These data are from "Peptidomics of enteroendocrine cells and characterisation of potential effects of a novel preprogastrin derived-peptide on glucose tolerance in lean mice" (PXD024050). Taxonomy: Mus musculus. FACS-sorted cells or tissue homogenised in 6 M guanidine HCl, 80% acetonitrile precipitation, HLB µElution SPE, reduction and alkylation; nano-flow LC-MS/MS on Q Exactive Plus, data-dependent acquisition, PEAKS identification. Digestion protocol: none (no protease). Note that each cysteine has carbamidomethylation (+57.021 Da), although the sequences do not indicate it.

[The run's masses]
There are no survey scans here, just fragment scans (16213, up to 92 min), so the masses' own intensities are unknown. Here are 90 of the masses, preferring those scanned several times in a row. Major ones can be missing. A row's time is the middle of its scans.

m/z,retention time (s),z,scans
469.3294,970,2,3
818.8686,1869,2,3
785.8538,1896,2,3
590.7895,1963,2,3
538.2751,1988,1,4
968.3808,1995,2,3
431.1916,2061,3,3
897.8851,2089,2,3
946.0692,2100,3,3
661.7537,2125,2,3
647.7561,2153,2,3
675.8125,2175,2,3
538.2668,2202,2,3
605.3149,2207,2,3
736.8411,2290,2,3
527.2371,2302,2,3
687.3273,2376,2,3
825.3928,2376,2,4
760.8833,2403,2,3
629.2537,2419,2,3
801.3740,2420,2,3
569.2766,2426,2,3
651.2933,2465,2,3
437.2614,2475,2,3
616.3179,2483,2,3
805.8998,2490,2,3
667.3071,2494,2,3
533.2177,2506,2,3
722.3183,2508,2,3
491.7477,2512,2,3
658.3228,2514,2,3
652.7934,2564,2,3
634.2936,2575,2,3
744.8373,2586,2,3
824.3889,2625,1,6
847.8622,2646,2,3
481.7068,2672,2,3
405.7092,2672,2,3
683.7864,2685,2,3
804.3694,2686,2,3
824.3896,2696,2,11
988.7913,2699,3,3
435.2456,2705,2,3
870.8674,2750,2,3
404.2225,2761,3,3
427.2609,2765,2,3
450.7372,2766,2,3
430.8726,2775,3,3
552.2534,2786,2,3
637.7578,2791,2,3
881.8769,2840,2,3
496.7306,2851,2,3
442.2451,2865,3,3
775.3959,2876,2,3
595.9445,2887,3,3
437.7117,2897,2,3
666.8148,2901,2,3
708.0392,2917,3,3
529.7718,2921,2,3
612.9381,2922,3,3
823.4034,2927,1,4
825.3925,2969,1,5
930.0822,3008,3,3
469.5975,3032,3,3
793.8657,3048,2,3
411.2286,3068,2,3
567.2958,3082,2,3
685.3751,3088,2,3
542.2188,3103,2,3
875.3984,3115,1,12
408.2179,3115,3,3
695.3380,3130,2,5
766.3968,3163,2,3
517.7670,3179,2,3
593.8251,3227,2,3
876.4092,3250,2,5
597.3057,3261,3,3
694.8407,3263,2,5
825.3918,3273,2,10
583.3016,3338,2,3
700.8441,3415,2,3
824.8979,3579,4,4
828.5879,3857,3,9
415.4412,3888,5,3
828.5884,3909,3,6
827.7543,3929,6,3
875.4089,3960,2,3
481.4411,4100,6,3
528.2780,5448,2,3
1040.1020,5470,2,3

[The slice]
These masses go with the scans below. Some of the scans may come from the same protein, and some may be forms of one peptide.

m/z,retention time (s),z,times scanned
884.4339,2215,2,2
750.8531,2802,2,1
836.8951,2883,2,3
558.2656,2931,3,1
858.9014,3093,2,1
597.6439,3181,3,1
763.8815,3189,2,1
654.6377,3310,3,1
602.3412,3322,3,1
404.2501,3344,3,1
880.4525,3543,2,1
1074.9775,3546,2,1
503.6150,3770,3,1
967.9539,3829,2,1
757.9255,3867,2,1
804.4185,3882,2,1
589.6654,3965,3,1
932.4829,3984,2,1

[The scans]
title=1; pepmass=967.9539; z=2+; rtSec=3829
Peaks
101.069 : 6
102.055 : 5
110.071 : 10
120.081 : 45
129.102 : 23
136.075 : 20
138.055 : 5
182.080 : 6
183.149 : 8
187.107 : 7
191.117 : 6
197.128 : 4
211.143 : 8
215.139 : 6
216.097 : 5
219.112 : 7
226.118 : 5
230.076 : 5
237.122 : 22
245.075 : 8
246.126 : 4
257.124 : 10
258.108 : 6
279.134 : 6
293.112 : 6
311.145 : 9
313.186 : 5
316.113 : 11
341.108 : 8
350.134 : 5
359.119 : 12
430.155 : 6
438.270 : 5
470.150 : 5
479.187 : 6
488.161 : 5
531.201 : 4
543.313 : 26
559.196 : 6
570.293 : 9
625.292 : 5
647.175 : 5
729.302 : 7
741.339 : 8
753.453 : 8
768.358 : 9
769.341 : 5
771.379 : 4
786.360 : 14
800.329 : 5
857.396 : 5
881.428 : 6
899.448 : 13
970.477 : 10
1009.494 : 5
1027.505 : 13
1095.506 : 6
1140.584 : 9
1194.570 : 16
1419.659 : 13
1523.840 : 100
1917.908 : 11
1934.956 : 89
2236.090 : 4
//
Best match: LAQQESEIAGIENDEAFA
Conf.: 90%
What each peak is: 120.081 imm F | 237.122 y2 | 786.360 b7 | 1027.505 b10 | 899.448 b8 | 359.119 internal END | 316.113 internal DEA | 970.477 b9 | 768.358 b7-H2O | 570.293 b5 | 1140.584 b11 | 341.108 internal END-H2O | 219.112 y2-H2O | 430.155 internal NDEA | 881.428 b8-H2O | 102.055 imm E | 1009.494 b10-H2O | 313.186 b3 | 769.341 b7-NH3 | 488.161 internal ENDE

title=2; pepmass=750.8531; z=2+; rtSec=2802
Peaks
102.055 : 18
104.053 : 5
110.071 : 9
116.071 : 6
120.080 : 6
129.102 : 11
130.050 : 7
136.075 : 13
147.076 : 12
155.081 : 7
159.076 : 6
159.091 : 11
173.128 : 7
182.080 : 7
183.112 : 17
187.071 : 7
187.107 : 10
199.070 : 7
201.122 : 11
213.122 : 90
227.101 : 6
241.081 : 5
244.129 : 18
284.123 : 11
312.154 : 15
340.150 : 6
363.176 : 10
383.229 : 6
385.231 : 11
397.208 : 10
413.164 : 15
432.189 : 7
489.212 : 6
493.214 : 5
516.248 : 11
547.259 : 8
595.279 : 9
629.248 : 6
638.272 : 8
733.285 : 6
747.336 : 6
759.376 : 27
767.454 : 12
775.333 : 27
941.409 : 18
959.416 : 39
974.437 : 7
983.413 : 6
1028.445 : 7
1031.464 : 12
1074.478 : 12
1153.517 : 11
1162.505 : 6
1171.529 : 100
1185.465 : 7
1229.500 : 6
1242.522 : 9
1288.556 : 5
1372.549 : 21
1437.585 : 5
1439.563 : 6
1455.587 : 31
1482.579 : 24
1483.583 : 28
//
Best match: LSEPGEEPQHPSPP
Conf.: 99%
What each peak is: 1171.529 y11 | 213.122 y2 | 759.376 y7 | 102.055 imm E | 183.112 b2-H2O | 312.154 b3-H2O | 413.164 internal EPGE | 1074.478 y10 | 1153.517 y11-H2O | 201.122 b2 | 516.248 y5-H2O | 284.123 internal EPG | 363.176 internal PQH | 397.208 y4 | 110.071 imm H | 547.259 internal PQHPS | 638.272 internal PGEEPQ | 173.128 a2 | 116.071 y1 | 1288.556 b12

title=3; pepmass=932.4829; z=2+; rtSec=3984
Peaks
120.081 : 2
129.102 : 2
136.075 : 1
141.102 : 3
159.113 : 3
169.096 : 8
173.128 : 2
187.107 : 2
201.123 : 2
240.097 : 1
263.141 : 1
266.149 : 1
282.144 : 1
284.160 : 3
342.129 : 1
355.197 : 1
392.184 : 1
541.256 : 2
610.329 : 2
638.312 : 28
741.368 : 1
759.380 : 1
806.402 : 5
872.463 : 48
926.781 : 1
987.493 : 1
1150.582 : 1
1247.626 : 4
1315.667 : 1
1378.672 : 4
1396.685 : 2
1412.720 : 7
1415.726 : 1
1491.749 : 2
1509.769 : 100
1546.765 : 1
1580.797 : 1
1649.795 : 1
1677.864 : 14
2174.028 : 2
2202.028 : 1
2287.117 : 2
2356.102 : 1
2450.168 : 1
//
Best match: SVPAPPSQLDPRQVEMI
Conf.: 99%
What each peak is: 1509.769 y13 | 872.463 y7 | 638.312 internal PPSQLD | 1677.864 y15 | 169.096 b2-H2O | 1412.720 y12 | 159.113 a2 | 284.160 b3 | 1491.749 y13-H2O | 610.329 internal PRQVE | 187.107 b2 | 541.256 internal PSQLD | 266.149 b3-H2O | 1315.667 y11 | 355.197 b4 | 1580.797 y14 | 741.368 internal PRQVEM | 987.493 y8 | 392.184 y3 | 263.141 y2 | 282.144 internal PPS

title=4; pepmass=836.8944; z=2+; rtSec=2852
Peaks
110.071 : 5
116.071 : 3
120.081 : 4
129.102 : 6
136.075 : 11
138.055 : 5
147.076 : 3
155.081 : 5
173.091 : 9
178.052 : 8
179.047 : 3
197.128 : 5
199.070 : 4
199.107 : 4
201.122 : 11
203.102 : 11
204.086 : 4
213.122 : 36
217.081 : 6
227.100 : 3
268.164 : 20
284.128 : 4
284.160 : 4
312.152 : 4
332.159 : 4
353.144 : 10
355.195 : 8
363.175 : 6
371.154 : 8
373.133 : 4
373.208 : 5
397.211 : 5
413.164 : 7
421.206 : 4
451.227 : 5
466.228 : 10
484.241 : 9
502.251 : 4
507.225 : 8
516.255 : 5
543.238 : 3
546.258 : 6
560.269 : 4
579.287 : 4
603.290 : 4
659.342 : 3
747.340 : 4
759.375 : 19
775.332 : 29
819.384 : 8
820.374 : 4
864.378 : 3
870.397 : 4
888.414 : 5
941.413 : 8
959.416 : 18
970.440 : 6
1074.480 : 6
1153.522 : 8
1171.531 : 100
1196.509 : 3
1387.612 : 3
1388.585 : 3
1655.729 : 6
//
Against scan 2, the neutral mass is about 172.08 Da heavier. Recurring here: scan 2's y1, y2, y4, y7, y10 and y11. Moved by the same mass: scan 2's b2 to 373.208 (b4 here).
Best match: ATLSEPGEEPQHPSPP
Conf.: 99%
What each peak is: 1171.531 y11 | 213.122 y2 | 268.164 b3-H2O | 759.375 y7 | 201.122 internal LS | 484.241 b5-H2O | 173.091 b2 | 371.154 internal SEPG | 1153.522 y11-H2O | 355.195 b4-H2O | 413.164 internal EPGE | 363.175 internal PQH | 217.081 internal SE | 1074.480 y10 | 110.071 imm H | 373.208 b4 | 155.081 b2-H2O | 516.255 y5-H2O | 888.414 y8 | 397.211 y4 | 199.070 internal SE-H2O | 870.397 y8-H2O | 199.107 internal EP-CO | 502.251 b5 | 116.071 y1 | 227.100 internal EP | 1387.612 y13

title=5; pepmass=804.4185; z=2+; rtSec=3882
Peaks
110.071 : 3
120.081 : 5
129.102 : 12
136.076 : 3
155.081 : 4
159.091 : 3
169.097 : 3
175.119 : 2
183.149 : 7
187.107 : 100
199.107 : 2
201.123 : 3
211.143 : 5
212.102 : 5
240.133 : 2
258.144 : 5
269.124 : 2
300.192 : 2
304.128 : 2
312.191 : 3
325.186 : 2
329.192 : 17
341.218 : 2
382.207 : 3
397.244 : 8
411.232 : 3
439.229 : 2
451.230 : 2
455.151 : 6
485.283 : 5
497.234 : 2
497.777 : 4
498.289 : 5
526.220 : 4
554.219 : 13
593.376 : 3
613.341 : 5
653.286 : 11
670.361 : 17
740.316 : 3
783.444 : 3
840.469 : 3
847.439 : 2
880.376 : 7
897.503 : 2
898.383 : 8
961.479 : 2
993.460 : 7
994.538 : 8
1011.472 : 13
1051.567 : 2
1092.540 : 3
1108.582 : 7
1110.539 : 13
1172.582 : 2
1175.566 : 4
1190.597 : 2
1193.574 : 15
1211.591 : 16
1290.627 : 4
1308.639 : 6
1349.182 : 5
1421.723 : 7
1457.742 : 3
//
Best match: SDDHVVSGTLVTPLPA
Conf.: 99%
What each peak is: 187.107 y2 | 1211.591 b12 | 1193.574 b12-H2O | 1110.539 b11 | 554.219 b5 | 1011.472 b10 | 653.286 b6 | 397.244 y4 | 898.383 b9 | 993.460 b10-H2O | 1421.723 b14 | 183.149 internal PL-CO | 880.376 b9-H2O | 1308.639 b13 | 455.151 b4 | 498.289 y5 | 211.143 internal PL | 1290.627 b13-H2O | 526.220 a5 | 110.071 imm H | 740.316 b7 | 312.191 internal TPL | 201.123 internal VT | 169.097 y2-H2O | 451.230 internal DHVV | 497.234 b10-H2O++ | 199.107 internal TP | 300.192 y3

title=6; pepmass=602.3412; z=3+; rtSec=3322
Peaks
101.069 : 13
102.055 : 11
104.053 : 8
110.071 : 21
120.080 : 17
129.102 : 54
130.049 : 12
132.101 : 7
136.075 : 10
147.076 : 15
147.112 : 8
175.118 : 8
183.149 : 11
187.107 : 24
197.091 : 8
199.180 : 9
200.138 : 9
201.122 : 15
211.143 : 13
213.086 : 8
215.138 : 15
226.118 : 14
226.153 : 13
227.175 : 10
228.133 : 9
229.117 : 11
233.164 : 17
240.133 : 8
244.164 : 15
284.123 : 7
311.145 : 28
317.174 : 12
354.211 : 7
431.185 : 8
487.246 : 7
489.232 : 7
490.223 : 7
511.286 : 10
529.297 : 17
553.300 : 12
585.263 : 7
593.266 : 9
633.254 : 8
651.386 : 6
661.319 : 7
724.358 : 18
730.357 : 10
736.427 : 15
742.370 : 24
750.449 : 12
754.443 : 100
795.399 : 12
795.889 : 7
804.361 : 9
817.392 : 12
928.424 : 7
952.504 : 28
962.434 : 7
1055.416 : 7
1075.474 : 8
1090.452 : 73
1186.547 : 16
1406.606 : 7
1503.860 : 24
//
Best match: [Acetyl]-ATSPQKSPLVPKSPTPK
Conf.: 90%
What each peak is: 754.443 y7 | 129.102 y1-H2O | 952.504 b9 | 742.370 b7 | 187.107 a2 | 724.358 b7-H2O | 529.297 y5 | 244.164 y2 | 736.427 y7-H2O | 226.153 y2-H2O | 101.069 imm Q | 511.286 y5-H2O | 147.112 y1 | 197.091 b2-H2O | 354.211 internal PQK | 284.123 b3-H2O

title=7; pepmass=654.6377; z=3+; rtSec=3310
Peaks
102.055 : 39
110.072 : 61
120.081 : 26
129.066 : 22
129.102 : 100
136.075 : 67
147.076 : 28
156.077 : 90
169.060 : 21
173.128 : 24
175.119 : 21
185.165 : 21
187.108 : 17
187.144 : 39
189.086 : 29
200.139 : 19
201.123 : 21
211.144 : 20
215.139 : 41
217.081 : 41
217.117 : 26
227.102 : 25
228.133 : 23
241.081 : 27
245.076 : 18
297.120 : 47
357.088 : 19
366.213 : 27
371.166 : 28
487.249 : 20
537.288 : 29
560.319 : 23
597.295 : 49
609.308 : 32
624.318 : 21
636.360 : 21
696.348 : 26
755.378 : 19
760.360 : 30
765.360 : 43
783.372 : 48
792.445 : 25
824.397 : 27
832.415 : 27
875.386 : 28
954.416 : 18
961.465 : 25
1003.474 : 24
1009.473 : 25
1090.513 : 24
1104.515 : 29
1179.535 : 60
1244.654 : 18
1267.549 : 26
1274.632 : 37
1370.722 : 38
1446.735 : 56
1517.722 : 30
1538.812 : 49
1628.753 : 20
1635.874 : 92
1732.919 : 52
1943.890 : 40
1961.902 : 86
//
Best match: RVSEHSSPEEEASPHQR
Conf.: 99%
What each peak is: 1961.902 precursor | 110.072 imm H | 1179.535 y10 | 783.372 b7 | 765.360 b7-H2O | 102.055 imm E | 609.308 b5 | 537.288 y4 | 824.397 y7 | 1267.549 b11 | 696.348 b6 | 1009.473 b9 | 624.318 y5 | 175.119 y1 | 755.378 a7

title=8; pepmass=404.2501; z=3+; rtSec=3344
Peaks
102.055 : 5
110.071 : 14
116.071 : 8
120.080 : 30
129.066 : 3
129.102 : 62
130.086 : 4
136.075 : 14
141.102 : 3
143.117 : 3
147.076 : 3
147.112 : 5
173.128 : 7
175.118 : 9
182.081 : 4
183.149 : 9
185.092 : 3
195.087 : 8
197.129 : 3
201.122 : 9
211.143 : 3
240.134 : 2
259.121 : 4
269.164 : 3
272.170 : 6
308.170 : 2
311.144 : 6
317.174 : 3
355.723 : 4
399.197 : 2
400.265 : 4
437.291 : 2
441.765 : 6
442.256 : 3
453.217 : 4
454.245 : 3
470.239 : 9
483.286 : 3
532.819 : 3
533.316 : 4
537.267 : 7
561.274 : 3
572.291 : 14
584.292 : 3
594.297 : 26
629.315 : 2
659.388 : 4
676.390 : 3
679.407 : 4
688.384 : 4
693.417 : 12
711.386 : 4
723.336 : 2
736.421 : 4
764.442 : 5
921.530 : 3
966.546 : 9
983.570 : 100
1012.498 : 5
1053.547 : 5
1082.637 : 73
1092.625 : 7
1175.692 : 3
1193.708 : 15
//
Best match: KVTTAPGRKPR
Conf.: 99%
What each peak is: 983.570 y9 | 1082.637 y10 | 693.417 y6-NH3 | 201.122 internal VT | 175.118 y1 | 966.546 y9-NH3 | 173.128 internal VT-CO | 441.765 y8++ | 272.170 y2 | 764.442 y7-NH3 | 355.723 y6++ | 400.265 y3 | 211.143 b2-NH3 | 483.286 b5-H2O | 532.819 y10-H2O++

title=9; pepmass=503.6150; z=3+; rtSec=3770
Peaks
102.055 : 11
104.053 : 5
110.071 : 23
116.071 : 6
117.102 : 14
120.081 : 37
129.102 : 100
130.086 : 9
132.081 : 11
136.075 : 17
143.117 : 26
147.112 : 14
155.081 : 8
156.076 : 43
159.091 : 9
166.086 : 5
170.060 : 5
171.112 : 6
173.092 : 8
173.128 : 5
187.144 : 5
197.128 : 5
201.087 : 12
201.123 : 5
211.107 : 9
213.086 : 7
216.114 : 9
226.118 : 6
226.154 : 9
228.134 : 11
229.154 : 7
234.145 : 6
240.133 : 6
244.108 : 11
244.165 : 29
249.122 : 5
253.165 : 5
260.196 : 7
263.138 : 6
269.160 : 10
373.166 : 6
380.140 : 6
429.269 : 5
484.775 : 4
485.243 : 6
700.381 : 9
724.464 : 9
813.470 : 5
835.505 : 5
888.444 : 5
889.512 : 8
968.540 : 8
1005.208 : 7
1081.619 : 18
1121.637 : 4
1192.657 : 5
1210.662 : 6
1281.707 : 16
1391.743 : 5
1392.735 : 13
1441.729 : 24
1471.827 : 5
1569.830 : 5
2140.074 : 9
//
Best match: VQAELDETKIILH
Conf.: 99%
What each peak is: 156.076 y1 | 110.071 imm H | 1081.619 y9 | 1281.707 y11 | 1392.735 y12-NH3 | 228.134 b2 | 102.055 imm E | 269.160 y2 | 211.107 b2-NH3 | 724.464 y6 | 968.540 y8 | 1210.662 y10 | 1391.743 y12-H2O | 1192.657 y10-H2O | 835.505 y7-H2O | 484.775 y8++

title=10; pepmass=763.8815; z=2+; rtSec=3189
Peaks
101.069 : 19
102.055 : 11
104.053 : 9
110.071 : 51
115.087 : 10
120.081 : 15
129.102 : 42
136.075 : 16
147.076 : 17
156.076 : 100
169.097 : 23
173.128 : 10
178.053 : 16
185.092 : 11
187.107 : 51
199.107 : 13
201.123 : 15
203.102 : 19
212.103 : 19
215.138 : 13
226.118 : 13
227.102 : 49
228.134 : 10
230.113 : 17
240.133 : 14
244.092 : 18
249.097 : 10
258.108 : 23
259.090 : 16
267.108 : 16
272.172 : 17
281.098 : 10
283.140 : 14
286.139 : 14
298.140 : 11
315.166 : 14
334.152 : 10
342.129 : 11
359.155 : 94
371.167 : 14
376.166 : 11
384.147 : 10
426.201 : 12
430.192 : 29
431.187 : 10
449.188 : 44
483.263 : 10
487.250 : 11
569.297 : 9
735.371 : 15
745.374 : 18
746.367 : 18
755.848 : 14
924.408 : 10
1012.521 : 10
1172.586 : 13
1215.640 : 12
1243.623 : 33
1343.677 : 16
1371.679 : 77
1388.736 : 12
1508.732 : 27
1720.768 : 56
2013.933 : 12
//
Best match: [Acetyl]-SGQSLTDRITAAQH
Conf.: 90%
What each peak is: 156.076 y1 | 1371.679 b13 | 110.071 imm H | 1243.623 b12 | 267.108 y2-NH3 | 1172.586 b11 | 102.055 a1 | 384.147 b4-H2O | 1012.521 y9

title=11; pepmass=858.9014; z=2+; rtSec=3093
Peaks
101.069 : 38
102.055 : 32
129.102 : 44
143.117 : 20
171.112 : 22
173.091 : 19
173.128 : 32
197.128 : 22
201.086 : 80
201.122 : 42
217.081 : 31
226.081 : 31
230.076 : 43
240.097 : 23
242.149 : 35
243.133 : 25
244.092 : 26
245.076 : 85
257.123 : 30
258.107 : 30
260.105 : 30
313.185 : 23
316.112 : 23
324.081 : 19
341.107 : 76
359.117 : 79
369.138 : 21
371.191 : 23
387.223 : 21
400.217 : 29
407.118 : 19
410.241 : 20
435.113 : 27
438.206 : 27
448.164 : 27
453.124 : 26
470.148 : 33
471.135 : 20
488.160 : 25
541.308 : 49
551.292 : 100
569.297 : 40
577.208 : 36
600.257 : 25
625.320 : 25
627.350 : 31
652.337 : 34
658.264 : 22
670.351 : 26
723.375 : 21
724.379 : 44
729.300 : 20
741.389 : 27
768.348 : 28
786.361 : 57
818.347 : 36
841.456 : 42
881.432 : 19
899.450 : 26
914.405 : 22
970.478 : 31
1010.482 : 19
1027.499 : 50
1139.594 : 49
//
Against scan 1, this peptide measures about 218.11 Da lighter. Recurring here: that scan's b3, b7, b8, b9 and b10.
Best match: LAQQESEIAGIENDEA
Conf.: 90%
What each peak is: 201.086 y2-H2O | 359.117 internal END | 341.107 internal END-H2O | 786.361 b7 | 1027.499 b10 | 101.069 imm Q | 818.347 y8 | 577.208 y5 | 242.149 internal IAG | 102.055 imm E | 970.478 b9 | 768.348 b7-H2O | 448.164 y4 | 899.450 b8 | 488.160 internal ENDE | 316.112 y3-H2O | 313.185 b3 | 371.191 internal EIAG | 914.405 y9-NH3 | 729.300 y7-H2O | 881.432 b8-H2O

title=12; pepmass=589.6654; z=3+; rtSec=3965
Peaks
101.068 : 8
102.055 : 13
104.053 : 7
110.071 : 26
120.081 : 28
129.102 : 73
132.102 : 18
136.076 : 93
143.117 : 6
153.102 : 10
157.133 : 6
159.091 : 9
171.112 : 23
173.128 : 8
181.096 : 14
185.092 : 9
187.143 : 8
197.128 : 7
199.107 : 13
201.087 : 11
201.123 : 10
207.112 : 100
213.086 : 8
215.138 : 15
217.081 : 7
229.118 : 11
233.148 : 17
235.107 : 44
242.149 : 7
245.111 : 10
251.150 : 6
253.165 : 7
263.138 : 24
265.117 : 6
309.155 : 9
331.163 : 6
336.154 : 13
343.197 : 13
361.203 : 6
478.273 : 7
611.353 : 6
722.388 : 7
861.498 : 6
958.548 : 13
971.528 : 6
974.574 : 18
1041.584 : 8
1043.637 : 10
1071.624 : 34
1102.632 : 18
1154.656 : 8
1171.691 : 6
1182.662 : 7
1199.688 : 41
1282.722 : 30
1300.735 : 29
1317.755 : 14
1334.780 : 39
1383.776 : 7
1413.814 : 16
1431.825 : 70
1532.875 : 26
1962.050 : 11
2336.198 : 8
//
Best match: AYTPPSLKAVQHLQTI
Conf.: 90%
What each peak is: 207.112 a2 | 136.076 imm Y | 1431.825 y13 | 235.107 b2 | 1334.780 y12 | 1532.875 y14 | 110.071 imm H | 171.112 internal AV | 132.102 y1 | 233.148 y2 | 1413.814 y13-H2O | 215.138 y2-H2O | 181.096 internal TP-H2O | 1317.755 y12-NH3 | 336.154 b3 | 199.107 internal TP | 343.197 y3-H2O | 201.123 internal SL | 185.092 internal PS | 173.128 internal SL-CO | 478.273 internal VQHL | 722.388 y6-NH3 | 242.149 internal LQ | 265.117 internal YT | 251.150 internal HL | 611.353 y5 | 361.203 y3 | 143.117 internal AV-CO

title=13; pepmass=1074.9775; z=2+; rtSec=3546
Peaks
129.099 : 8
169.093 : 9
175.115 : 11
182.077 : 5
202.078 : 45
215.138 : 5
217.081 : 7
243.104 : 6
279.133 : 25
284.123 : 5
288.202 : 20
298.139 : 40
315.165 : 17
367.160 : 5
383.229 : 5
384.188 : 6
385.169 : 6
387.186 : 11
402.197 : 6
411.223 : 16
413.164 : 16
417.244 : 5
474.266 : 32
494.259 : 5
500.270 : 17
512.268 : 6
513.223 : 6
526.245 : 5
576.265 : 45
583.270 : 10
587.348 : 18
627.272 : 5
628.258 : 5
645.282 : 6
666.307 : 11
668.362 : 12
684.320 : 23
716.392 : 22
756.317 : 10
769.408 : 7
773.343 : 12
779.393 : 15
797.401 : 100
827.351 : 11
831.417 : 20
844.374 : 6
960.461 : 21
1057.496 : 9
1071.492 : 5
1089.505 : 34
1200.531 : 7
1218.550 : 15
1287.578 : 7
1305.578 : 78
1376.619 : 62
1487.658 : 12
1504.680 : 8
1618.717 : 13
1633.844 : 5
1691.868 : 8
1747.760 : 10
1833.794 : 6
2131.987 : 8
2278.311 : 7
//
Best match: SNLSENQASEEEDELGELR
Conf.: 99%
What each peak is: 1305.578 y11 | 1376.619 y12 | 298.139 b3-NH3 | 1089.505 y9 | 474.266 y4 | 716.392 y6 | 960.461 y8 | 288.202 y2 | 831.417 y7 | 587.348 y5 | 315.165 b3 | 1218.550 y10 | 1618.717 y14 | 1487.658 y13-NH3 | 773.343 b7 | 827.351 b8-NH3 | 1747.760 y15 | 756.317 b7-NH3 | 1504.680 y13 | 217.081 internal SE | 1287.578 y11-H2O | 1200.531 y10-H2O | 645.282 b6 | 402.197 b4 | 384.188 b4-H2O | 844.374 b8 | 385.169 b4-NH3 | 417.244 y3 | 1071.492 y9-H2O | 628.258 b6-NH3 | 627.272 b6-H2O

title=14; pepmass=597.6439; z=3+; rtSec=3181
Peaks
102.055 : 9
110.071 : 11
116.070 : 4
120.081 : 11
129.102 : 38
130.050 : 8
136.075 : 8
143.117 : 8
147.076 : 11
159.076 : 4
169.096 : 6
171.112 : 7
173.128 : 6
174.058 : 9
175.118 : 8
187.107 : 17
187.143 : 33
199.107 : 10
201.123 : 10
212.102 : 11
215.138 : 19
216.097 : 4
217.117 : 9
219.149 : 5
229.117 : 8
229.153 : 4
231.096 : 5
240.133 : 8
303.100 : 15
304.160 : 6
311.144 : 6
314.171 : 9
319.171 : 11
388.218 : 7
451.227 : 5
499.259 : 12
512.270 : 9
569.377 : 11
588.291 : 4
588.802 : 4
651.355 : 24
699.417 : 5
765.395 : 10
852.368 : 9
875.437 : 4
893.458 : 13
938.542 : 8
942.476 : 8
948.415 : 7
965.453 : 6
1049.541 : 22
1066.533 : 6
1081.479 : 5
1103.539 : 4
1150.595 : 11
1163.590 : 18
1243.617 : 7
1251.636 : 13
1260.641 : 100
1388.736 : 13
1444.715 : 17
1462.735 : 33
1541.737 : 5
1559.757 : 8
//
Best match: TLNPNTTGVQNPHIER
Conf.: 99%
What each peak is: 187.143 a2 | 1462.735 y13 | 651.355 y5 | 1049.541 y9 | 215.138 b2 | 1444.715 y13-H2O | 893.458 y7 | 1251.636 y11 | 110.071 imm H | 1150.595 y10 | 765.395 y6 | 102.055 imm E | 175.118 y1 | 1559.757 y14-NH3 | 304.160 y2 | 875.437 y7-H2O

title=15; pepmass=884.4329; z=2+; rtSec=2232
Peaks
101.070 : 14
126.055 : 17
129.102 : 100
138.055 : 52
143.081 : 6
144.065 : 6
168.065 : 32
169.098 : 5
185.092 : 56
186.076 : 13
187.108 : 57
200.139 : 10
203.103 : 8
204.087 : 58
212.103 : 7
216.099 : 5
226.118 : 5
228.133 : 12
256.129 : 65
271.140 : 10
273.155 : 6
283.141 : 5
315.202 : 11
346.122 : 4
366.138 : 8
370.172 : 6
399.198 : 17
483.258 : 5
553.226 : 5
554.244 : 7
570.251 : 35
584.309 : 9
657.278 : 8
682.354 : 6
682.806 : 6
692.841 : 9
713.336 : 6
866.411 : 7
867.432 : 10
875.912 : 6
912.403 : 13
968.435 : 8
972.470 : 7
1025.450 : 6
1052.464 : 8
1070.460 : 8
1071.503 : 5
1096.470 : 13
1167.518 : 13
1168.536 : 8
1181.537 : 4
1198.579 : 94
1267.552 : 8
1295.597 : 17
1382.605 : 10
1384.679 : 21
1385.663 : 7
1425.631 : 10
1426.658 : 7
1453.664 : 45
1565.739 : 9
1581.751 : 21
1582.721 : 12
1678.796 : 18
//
Best match: [Acetyl]-AAAQPESRDGAAQSAKPA
Conf.: 99%
What each peak is: 256.129 b3 | 187.108 y2 | 185.092 b2 | 1453.664 b15 | 1384.679 y14 | 1581.751 b16 | 1678.796 b17 | 1295.597 b13 | 101.070 imm Q | 1167.518 b12 | 228.133 a3 | 315.202 y3 | 271.140 internal AAQ | 1382.605 b14 | 692.841 y14++ | 584.309 y6-NH3 | 1565.739 y16-H2O | 968.435 b9 | 682.806 b14-H2O++ | 1025.450 b10 | 875.912 precursor-NH3++ | 169.098 y2-H2O

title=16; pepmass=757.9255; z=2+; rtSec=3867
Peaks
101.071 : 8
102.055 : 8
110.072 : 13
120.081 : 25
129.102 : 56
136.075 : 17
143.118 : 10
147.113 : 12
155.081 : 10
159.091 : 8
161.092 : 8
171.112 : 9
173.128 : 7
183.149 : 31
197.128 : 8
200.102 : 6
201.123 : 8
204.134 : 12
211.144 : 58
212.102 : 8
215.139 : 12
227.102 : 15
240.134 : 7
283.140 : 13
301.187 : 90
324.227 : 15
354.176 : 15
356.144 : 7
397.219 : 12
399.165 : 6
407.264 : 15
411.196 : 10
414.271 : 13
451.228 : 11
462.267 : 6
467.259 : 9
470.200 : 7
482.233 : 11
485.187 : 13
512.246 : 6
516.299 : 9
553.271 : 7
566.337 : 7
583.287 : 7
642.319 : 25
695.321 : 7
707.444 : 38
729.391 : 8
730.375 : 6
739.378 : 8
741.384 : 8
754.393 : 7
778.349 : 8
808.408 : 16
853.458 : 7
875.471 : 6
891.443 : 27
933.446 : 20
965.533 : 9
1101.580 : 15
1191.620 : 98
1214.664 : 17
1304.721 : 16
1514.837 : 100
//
Best match: LPLPEEEPPVLPGK
Conf.: 99%
What each peak is: 1514.837 precursor | 1191.620 y11 | 301.187 y3 | 211.144 b2 | 129.102 y1-H2O | 707.444 y7 | 183.149 a2 | 1214.664 b11 | 808.408 b7 | 407.264 internal PPVL | 227.102 internal PE | 1101.580 b10 | 324.227 b3 | 414.271 y4 | 485.187 internal PEEE | 147.113 y1 | 204.134 y2 | 155.081 internal PG | 965.533 y9 | 102.055 imm E | 197.128 internal PV | 695.321 internal PLPEEE | 356.144 internal PEE

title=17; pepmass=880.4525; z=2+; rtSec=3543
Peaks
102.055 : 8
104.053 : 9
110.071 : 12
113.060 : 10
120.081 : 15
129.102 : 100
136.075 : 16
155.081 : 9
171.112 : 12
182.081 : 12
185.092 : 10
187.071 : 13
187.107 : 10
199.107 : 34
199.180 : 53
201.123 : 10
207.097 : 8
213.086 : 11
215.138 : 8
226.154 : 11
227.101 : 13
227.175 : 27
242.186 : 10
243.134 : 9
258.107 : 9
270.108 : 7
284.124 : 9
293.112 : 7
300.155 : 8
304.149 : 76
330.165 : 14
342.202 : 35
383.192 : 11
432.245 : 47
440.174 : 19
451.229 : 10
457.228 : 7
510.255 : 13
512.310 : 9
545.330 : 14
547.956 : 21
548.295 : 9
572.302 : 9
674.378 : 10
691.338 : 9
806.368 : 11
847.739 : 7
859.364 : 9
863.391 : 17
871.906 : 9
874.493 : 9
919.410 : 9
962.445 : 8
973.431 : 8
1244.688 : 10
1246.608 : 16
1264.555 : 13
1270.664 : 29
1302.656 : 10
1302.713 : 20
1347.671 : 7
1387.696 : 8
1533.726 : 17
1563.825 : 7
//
Best match: ILDATDQESLELKPTS
Conf.: 99%
What each peak is: 304.149 y3 | 199.180 a2 | 432.245 y4 | 342.202 b3 | 227.175 b2 | 1533.726 y14 | 1246.608 y11 | 545.330 y5 | 330.165 internal ESL | 674.378 y6 | 874.493 y8 | 207.097 y2 | 102.055 imm E | 300.155 internal LDA | 1347.671 y12

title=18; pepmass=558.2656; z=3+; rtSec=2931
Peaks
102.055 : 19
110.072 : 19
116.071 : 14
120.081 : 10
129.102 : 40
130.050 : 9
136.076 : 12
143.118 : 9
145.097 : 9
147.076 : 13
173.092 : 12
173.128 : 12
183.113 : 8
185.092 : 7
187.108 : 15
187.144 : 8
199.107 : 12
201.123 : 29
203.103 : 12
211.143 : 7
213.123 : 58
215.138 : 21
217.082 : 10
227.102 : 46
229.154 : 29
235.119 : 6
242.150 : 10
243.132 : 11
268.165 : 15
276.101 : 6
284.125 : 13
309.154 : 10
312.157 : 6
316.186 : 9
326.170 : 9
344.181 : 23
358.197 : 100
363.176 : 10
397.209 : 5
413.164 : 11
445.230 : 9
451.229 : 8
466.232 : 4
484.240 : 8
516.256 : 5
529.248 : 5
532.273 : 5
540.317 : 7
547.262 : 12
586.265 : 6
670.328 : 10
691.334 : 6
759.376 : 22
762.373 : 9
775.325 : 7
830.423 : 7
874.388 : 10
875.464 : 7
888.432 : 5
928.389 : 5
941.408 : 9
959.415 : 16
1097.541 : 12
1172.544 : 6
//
Same neutral mass as scan 4, in a different charge state. Shared peaks include scan 4's b2, y1, y2, y4, y7 and y8.
Best match: ATLSEPGEEPQHPSPP
Conf.: 90%
What each peak is: 213.123 y2 | 759.376 y7 | 110.072 imm H | 102.055 imm E | 268.165 b3-H2O | 116.071 y1 | 284.125 internal EPG | 173.092 b2 | 547.262 internal PQHPS | 413.164 internal EPGE | 363.176 internal PQH | 145.097 a2 | 484.240 b5-H2O | 586.265 y11++ | 397.209 y4 | 888.432 y8 | 516.256 y5-H2O

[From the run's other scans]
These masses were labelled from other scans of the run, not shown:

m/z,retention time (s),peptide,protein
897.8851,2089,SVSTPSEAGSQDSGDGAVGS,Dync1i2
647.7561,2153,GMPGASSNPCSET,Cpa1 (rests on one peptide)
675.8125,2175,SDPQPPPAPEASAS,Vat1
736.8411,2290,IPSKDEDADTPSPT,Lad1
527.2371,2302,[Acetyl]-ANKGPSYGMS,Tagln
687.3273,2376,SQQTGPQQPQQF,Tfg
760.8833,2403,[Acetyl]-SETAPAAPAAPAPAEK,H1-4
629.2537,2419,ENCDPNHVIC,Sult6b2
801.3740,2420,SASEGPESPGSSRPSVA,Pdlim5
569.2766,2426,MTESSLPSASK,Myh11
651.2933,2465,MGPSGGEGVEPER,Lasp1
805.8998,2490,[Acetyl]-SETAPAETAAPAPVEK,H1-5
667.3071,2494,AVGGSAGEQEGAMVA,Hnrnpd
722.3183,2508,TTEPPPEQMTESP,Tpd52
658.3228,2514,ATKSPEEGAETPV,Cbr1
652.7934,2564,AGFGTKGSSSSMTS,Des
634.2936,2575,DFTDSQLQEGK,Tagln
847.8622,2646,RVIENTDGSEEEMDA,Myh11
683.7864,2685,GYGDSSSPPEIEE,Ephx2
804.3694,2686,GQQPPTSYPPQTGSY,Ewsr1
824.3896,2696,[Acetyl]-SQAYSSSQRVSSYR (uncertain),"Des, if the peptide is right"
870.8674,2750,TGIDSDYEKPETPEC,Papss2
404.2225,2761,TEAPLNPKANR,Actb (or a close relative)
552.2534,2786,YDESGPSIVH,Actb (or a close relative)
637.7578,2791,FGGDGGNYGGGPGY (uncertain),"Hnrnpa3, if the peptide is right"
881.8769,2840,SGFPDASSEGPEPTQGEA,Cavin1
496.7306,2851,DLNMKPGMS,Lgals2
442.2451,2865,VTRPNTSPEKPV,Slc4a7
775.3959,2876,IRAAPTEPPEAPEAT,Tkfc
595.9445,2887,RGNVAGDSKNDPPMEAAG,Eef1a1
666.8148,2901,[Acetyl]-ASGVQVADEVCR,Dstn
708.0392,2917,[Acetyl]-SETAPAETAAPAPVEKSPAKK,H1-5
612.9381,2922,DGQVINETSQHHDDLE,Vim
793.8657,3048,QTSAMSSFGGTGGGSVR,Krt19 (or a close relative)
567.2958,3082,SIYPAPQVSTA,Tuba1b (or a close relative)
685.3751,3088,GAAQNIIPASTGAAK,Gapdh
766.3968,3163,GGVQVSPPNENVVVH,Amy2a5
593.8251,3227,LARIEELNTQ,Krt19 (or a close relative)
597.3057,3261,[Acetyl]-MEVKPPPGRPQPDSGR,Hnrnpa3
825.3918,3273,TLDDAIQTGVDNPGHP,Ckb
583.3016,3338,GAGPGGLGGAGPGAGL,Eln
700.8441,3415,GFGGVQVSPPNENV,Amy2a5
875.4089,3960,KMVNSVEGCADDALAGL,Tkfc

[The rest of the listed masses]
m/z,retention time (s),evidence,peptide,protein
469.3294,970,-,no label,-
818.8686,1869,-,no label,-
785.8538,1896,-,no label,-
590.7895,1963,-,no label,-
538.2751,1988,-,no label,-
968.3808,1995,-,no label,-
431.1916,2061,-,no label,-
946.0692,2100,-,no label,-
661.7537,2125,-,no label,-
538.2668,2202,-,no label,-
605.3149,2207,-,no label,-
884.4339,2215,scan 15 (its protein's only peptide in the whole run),[Acetyl]-AAAQPESRDGAAQSAKPA,Rnf114 (rests on one peptide)
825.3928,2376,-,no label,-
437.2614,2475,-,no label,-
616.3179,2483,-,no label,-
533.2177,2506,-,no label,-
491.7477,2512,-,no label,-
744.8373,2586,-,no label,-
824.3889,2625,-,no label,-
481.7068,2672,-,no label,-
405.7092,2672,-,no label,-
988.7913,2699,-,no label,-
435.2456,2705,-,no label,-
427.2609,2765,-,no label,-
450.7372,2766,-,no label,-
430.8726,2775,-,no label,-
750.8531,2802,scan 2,LSEPGEEPQHPSPP,Ppp1r1b
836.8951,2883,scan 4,ATLSEPGEEPQHPSPP,Ppp1r1b
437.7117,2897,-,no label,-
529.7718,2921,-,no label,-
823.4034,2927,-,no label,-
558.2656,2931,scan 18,ATLSEPGEEPQHPSPP,Ppp1r1b
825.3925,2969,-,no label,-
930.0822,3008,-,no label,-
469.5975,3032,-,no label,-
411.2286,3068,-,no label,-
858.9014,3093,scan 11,LAQQESEIAGIENDEA,Clta
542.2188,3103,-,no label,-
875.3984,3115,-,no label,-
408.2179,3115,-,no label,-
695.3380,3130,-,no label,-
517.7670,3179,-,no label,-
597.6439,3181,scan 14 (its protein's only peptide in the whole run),TLNPNTTGVQNPHIER,Map2k4 (rests on one peptide)
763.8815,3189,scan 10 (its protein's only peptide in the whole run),[Acetyl]-SGQSLTDRITAAQH,Picalm (rests on one peptide)
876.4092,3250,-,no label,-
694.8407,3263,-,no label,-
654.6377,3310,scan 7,RVSEHSSPEEEASPHQR,Ppp1r1b
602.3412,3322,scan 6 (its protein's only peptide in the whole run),[Acetyl]-ATSPQKSPLVPKSPTPK,Parva (rests on one peptide)
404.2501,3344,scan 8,KVTTAPGRKPR,High mobility group protein HMG-I/HMG-Y (Q3TVP0)
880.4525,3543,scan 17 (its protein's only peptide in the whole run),ILDATDQESLELKPTS,Kiaa0319l (rests on one peptide)
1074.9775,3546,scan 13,SNLSENQASEEEDELGELR,Ppp1r1b
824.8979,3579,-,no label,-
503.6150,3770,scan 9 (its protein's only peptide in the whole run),VQAELDETKIILH,Ykt6 (rests on one peptide)
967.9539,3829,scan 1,LAQQESEIAGIENDEAFA,Clta
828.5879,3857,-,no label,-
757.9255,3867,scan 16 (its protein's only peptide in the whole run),LPLPEEEPPVLPGK,Fblim1 (rests on one peptide)
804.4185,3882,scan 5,SDDHVVSGTLVTPLPA,Adh1
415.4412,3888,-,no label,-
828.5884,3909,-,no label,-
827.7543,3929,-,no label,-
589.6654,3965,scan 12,AYTPPSLKAVQHLQTI,Ppp1r1b
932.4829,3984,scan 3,SVPAPPSQLDPRQVEMI,Ppp1r1b
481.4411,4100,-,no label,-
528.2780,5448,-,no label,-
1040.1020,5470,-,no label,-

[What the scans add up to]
- Scans 1 and 11: 2 peptides of Clathrin light chain A (Clta, O08585). These scans cover residues 36-53 of its 235 residues.
- Scans 2, 3, 4, 7, 12, 13 and 18: 6 peptides of Protein phosphatase 1 regulatory subunit 1B (Ppp1r1b, Q60829). These scans cover residues 12-28, 40-56, 73-107 and 179-194 of its 194 residues.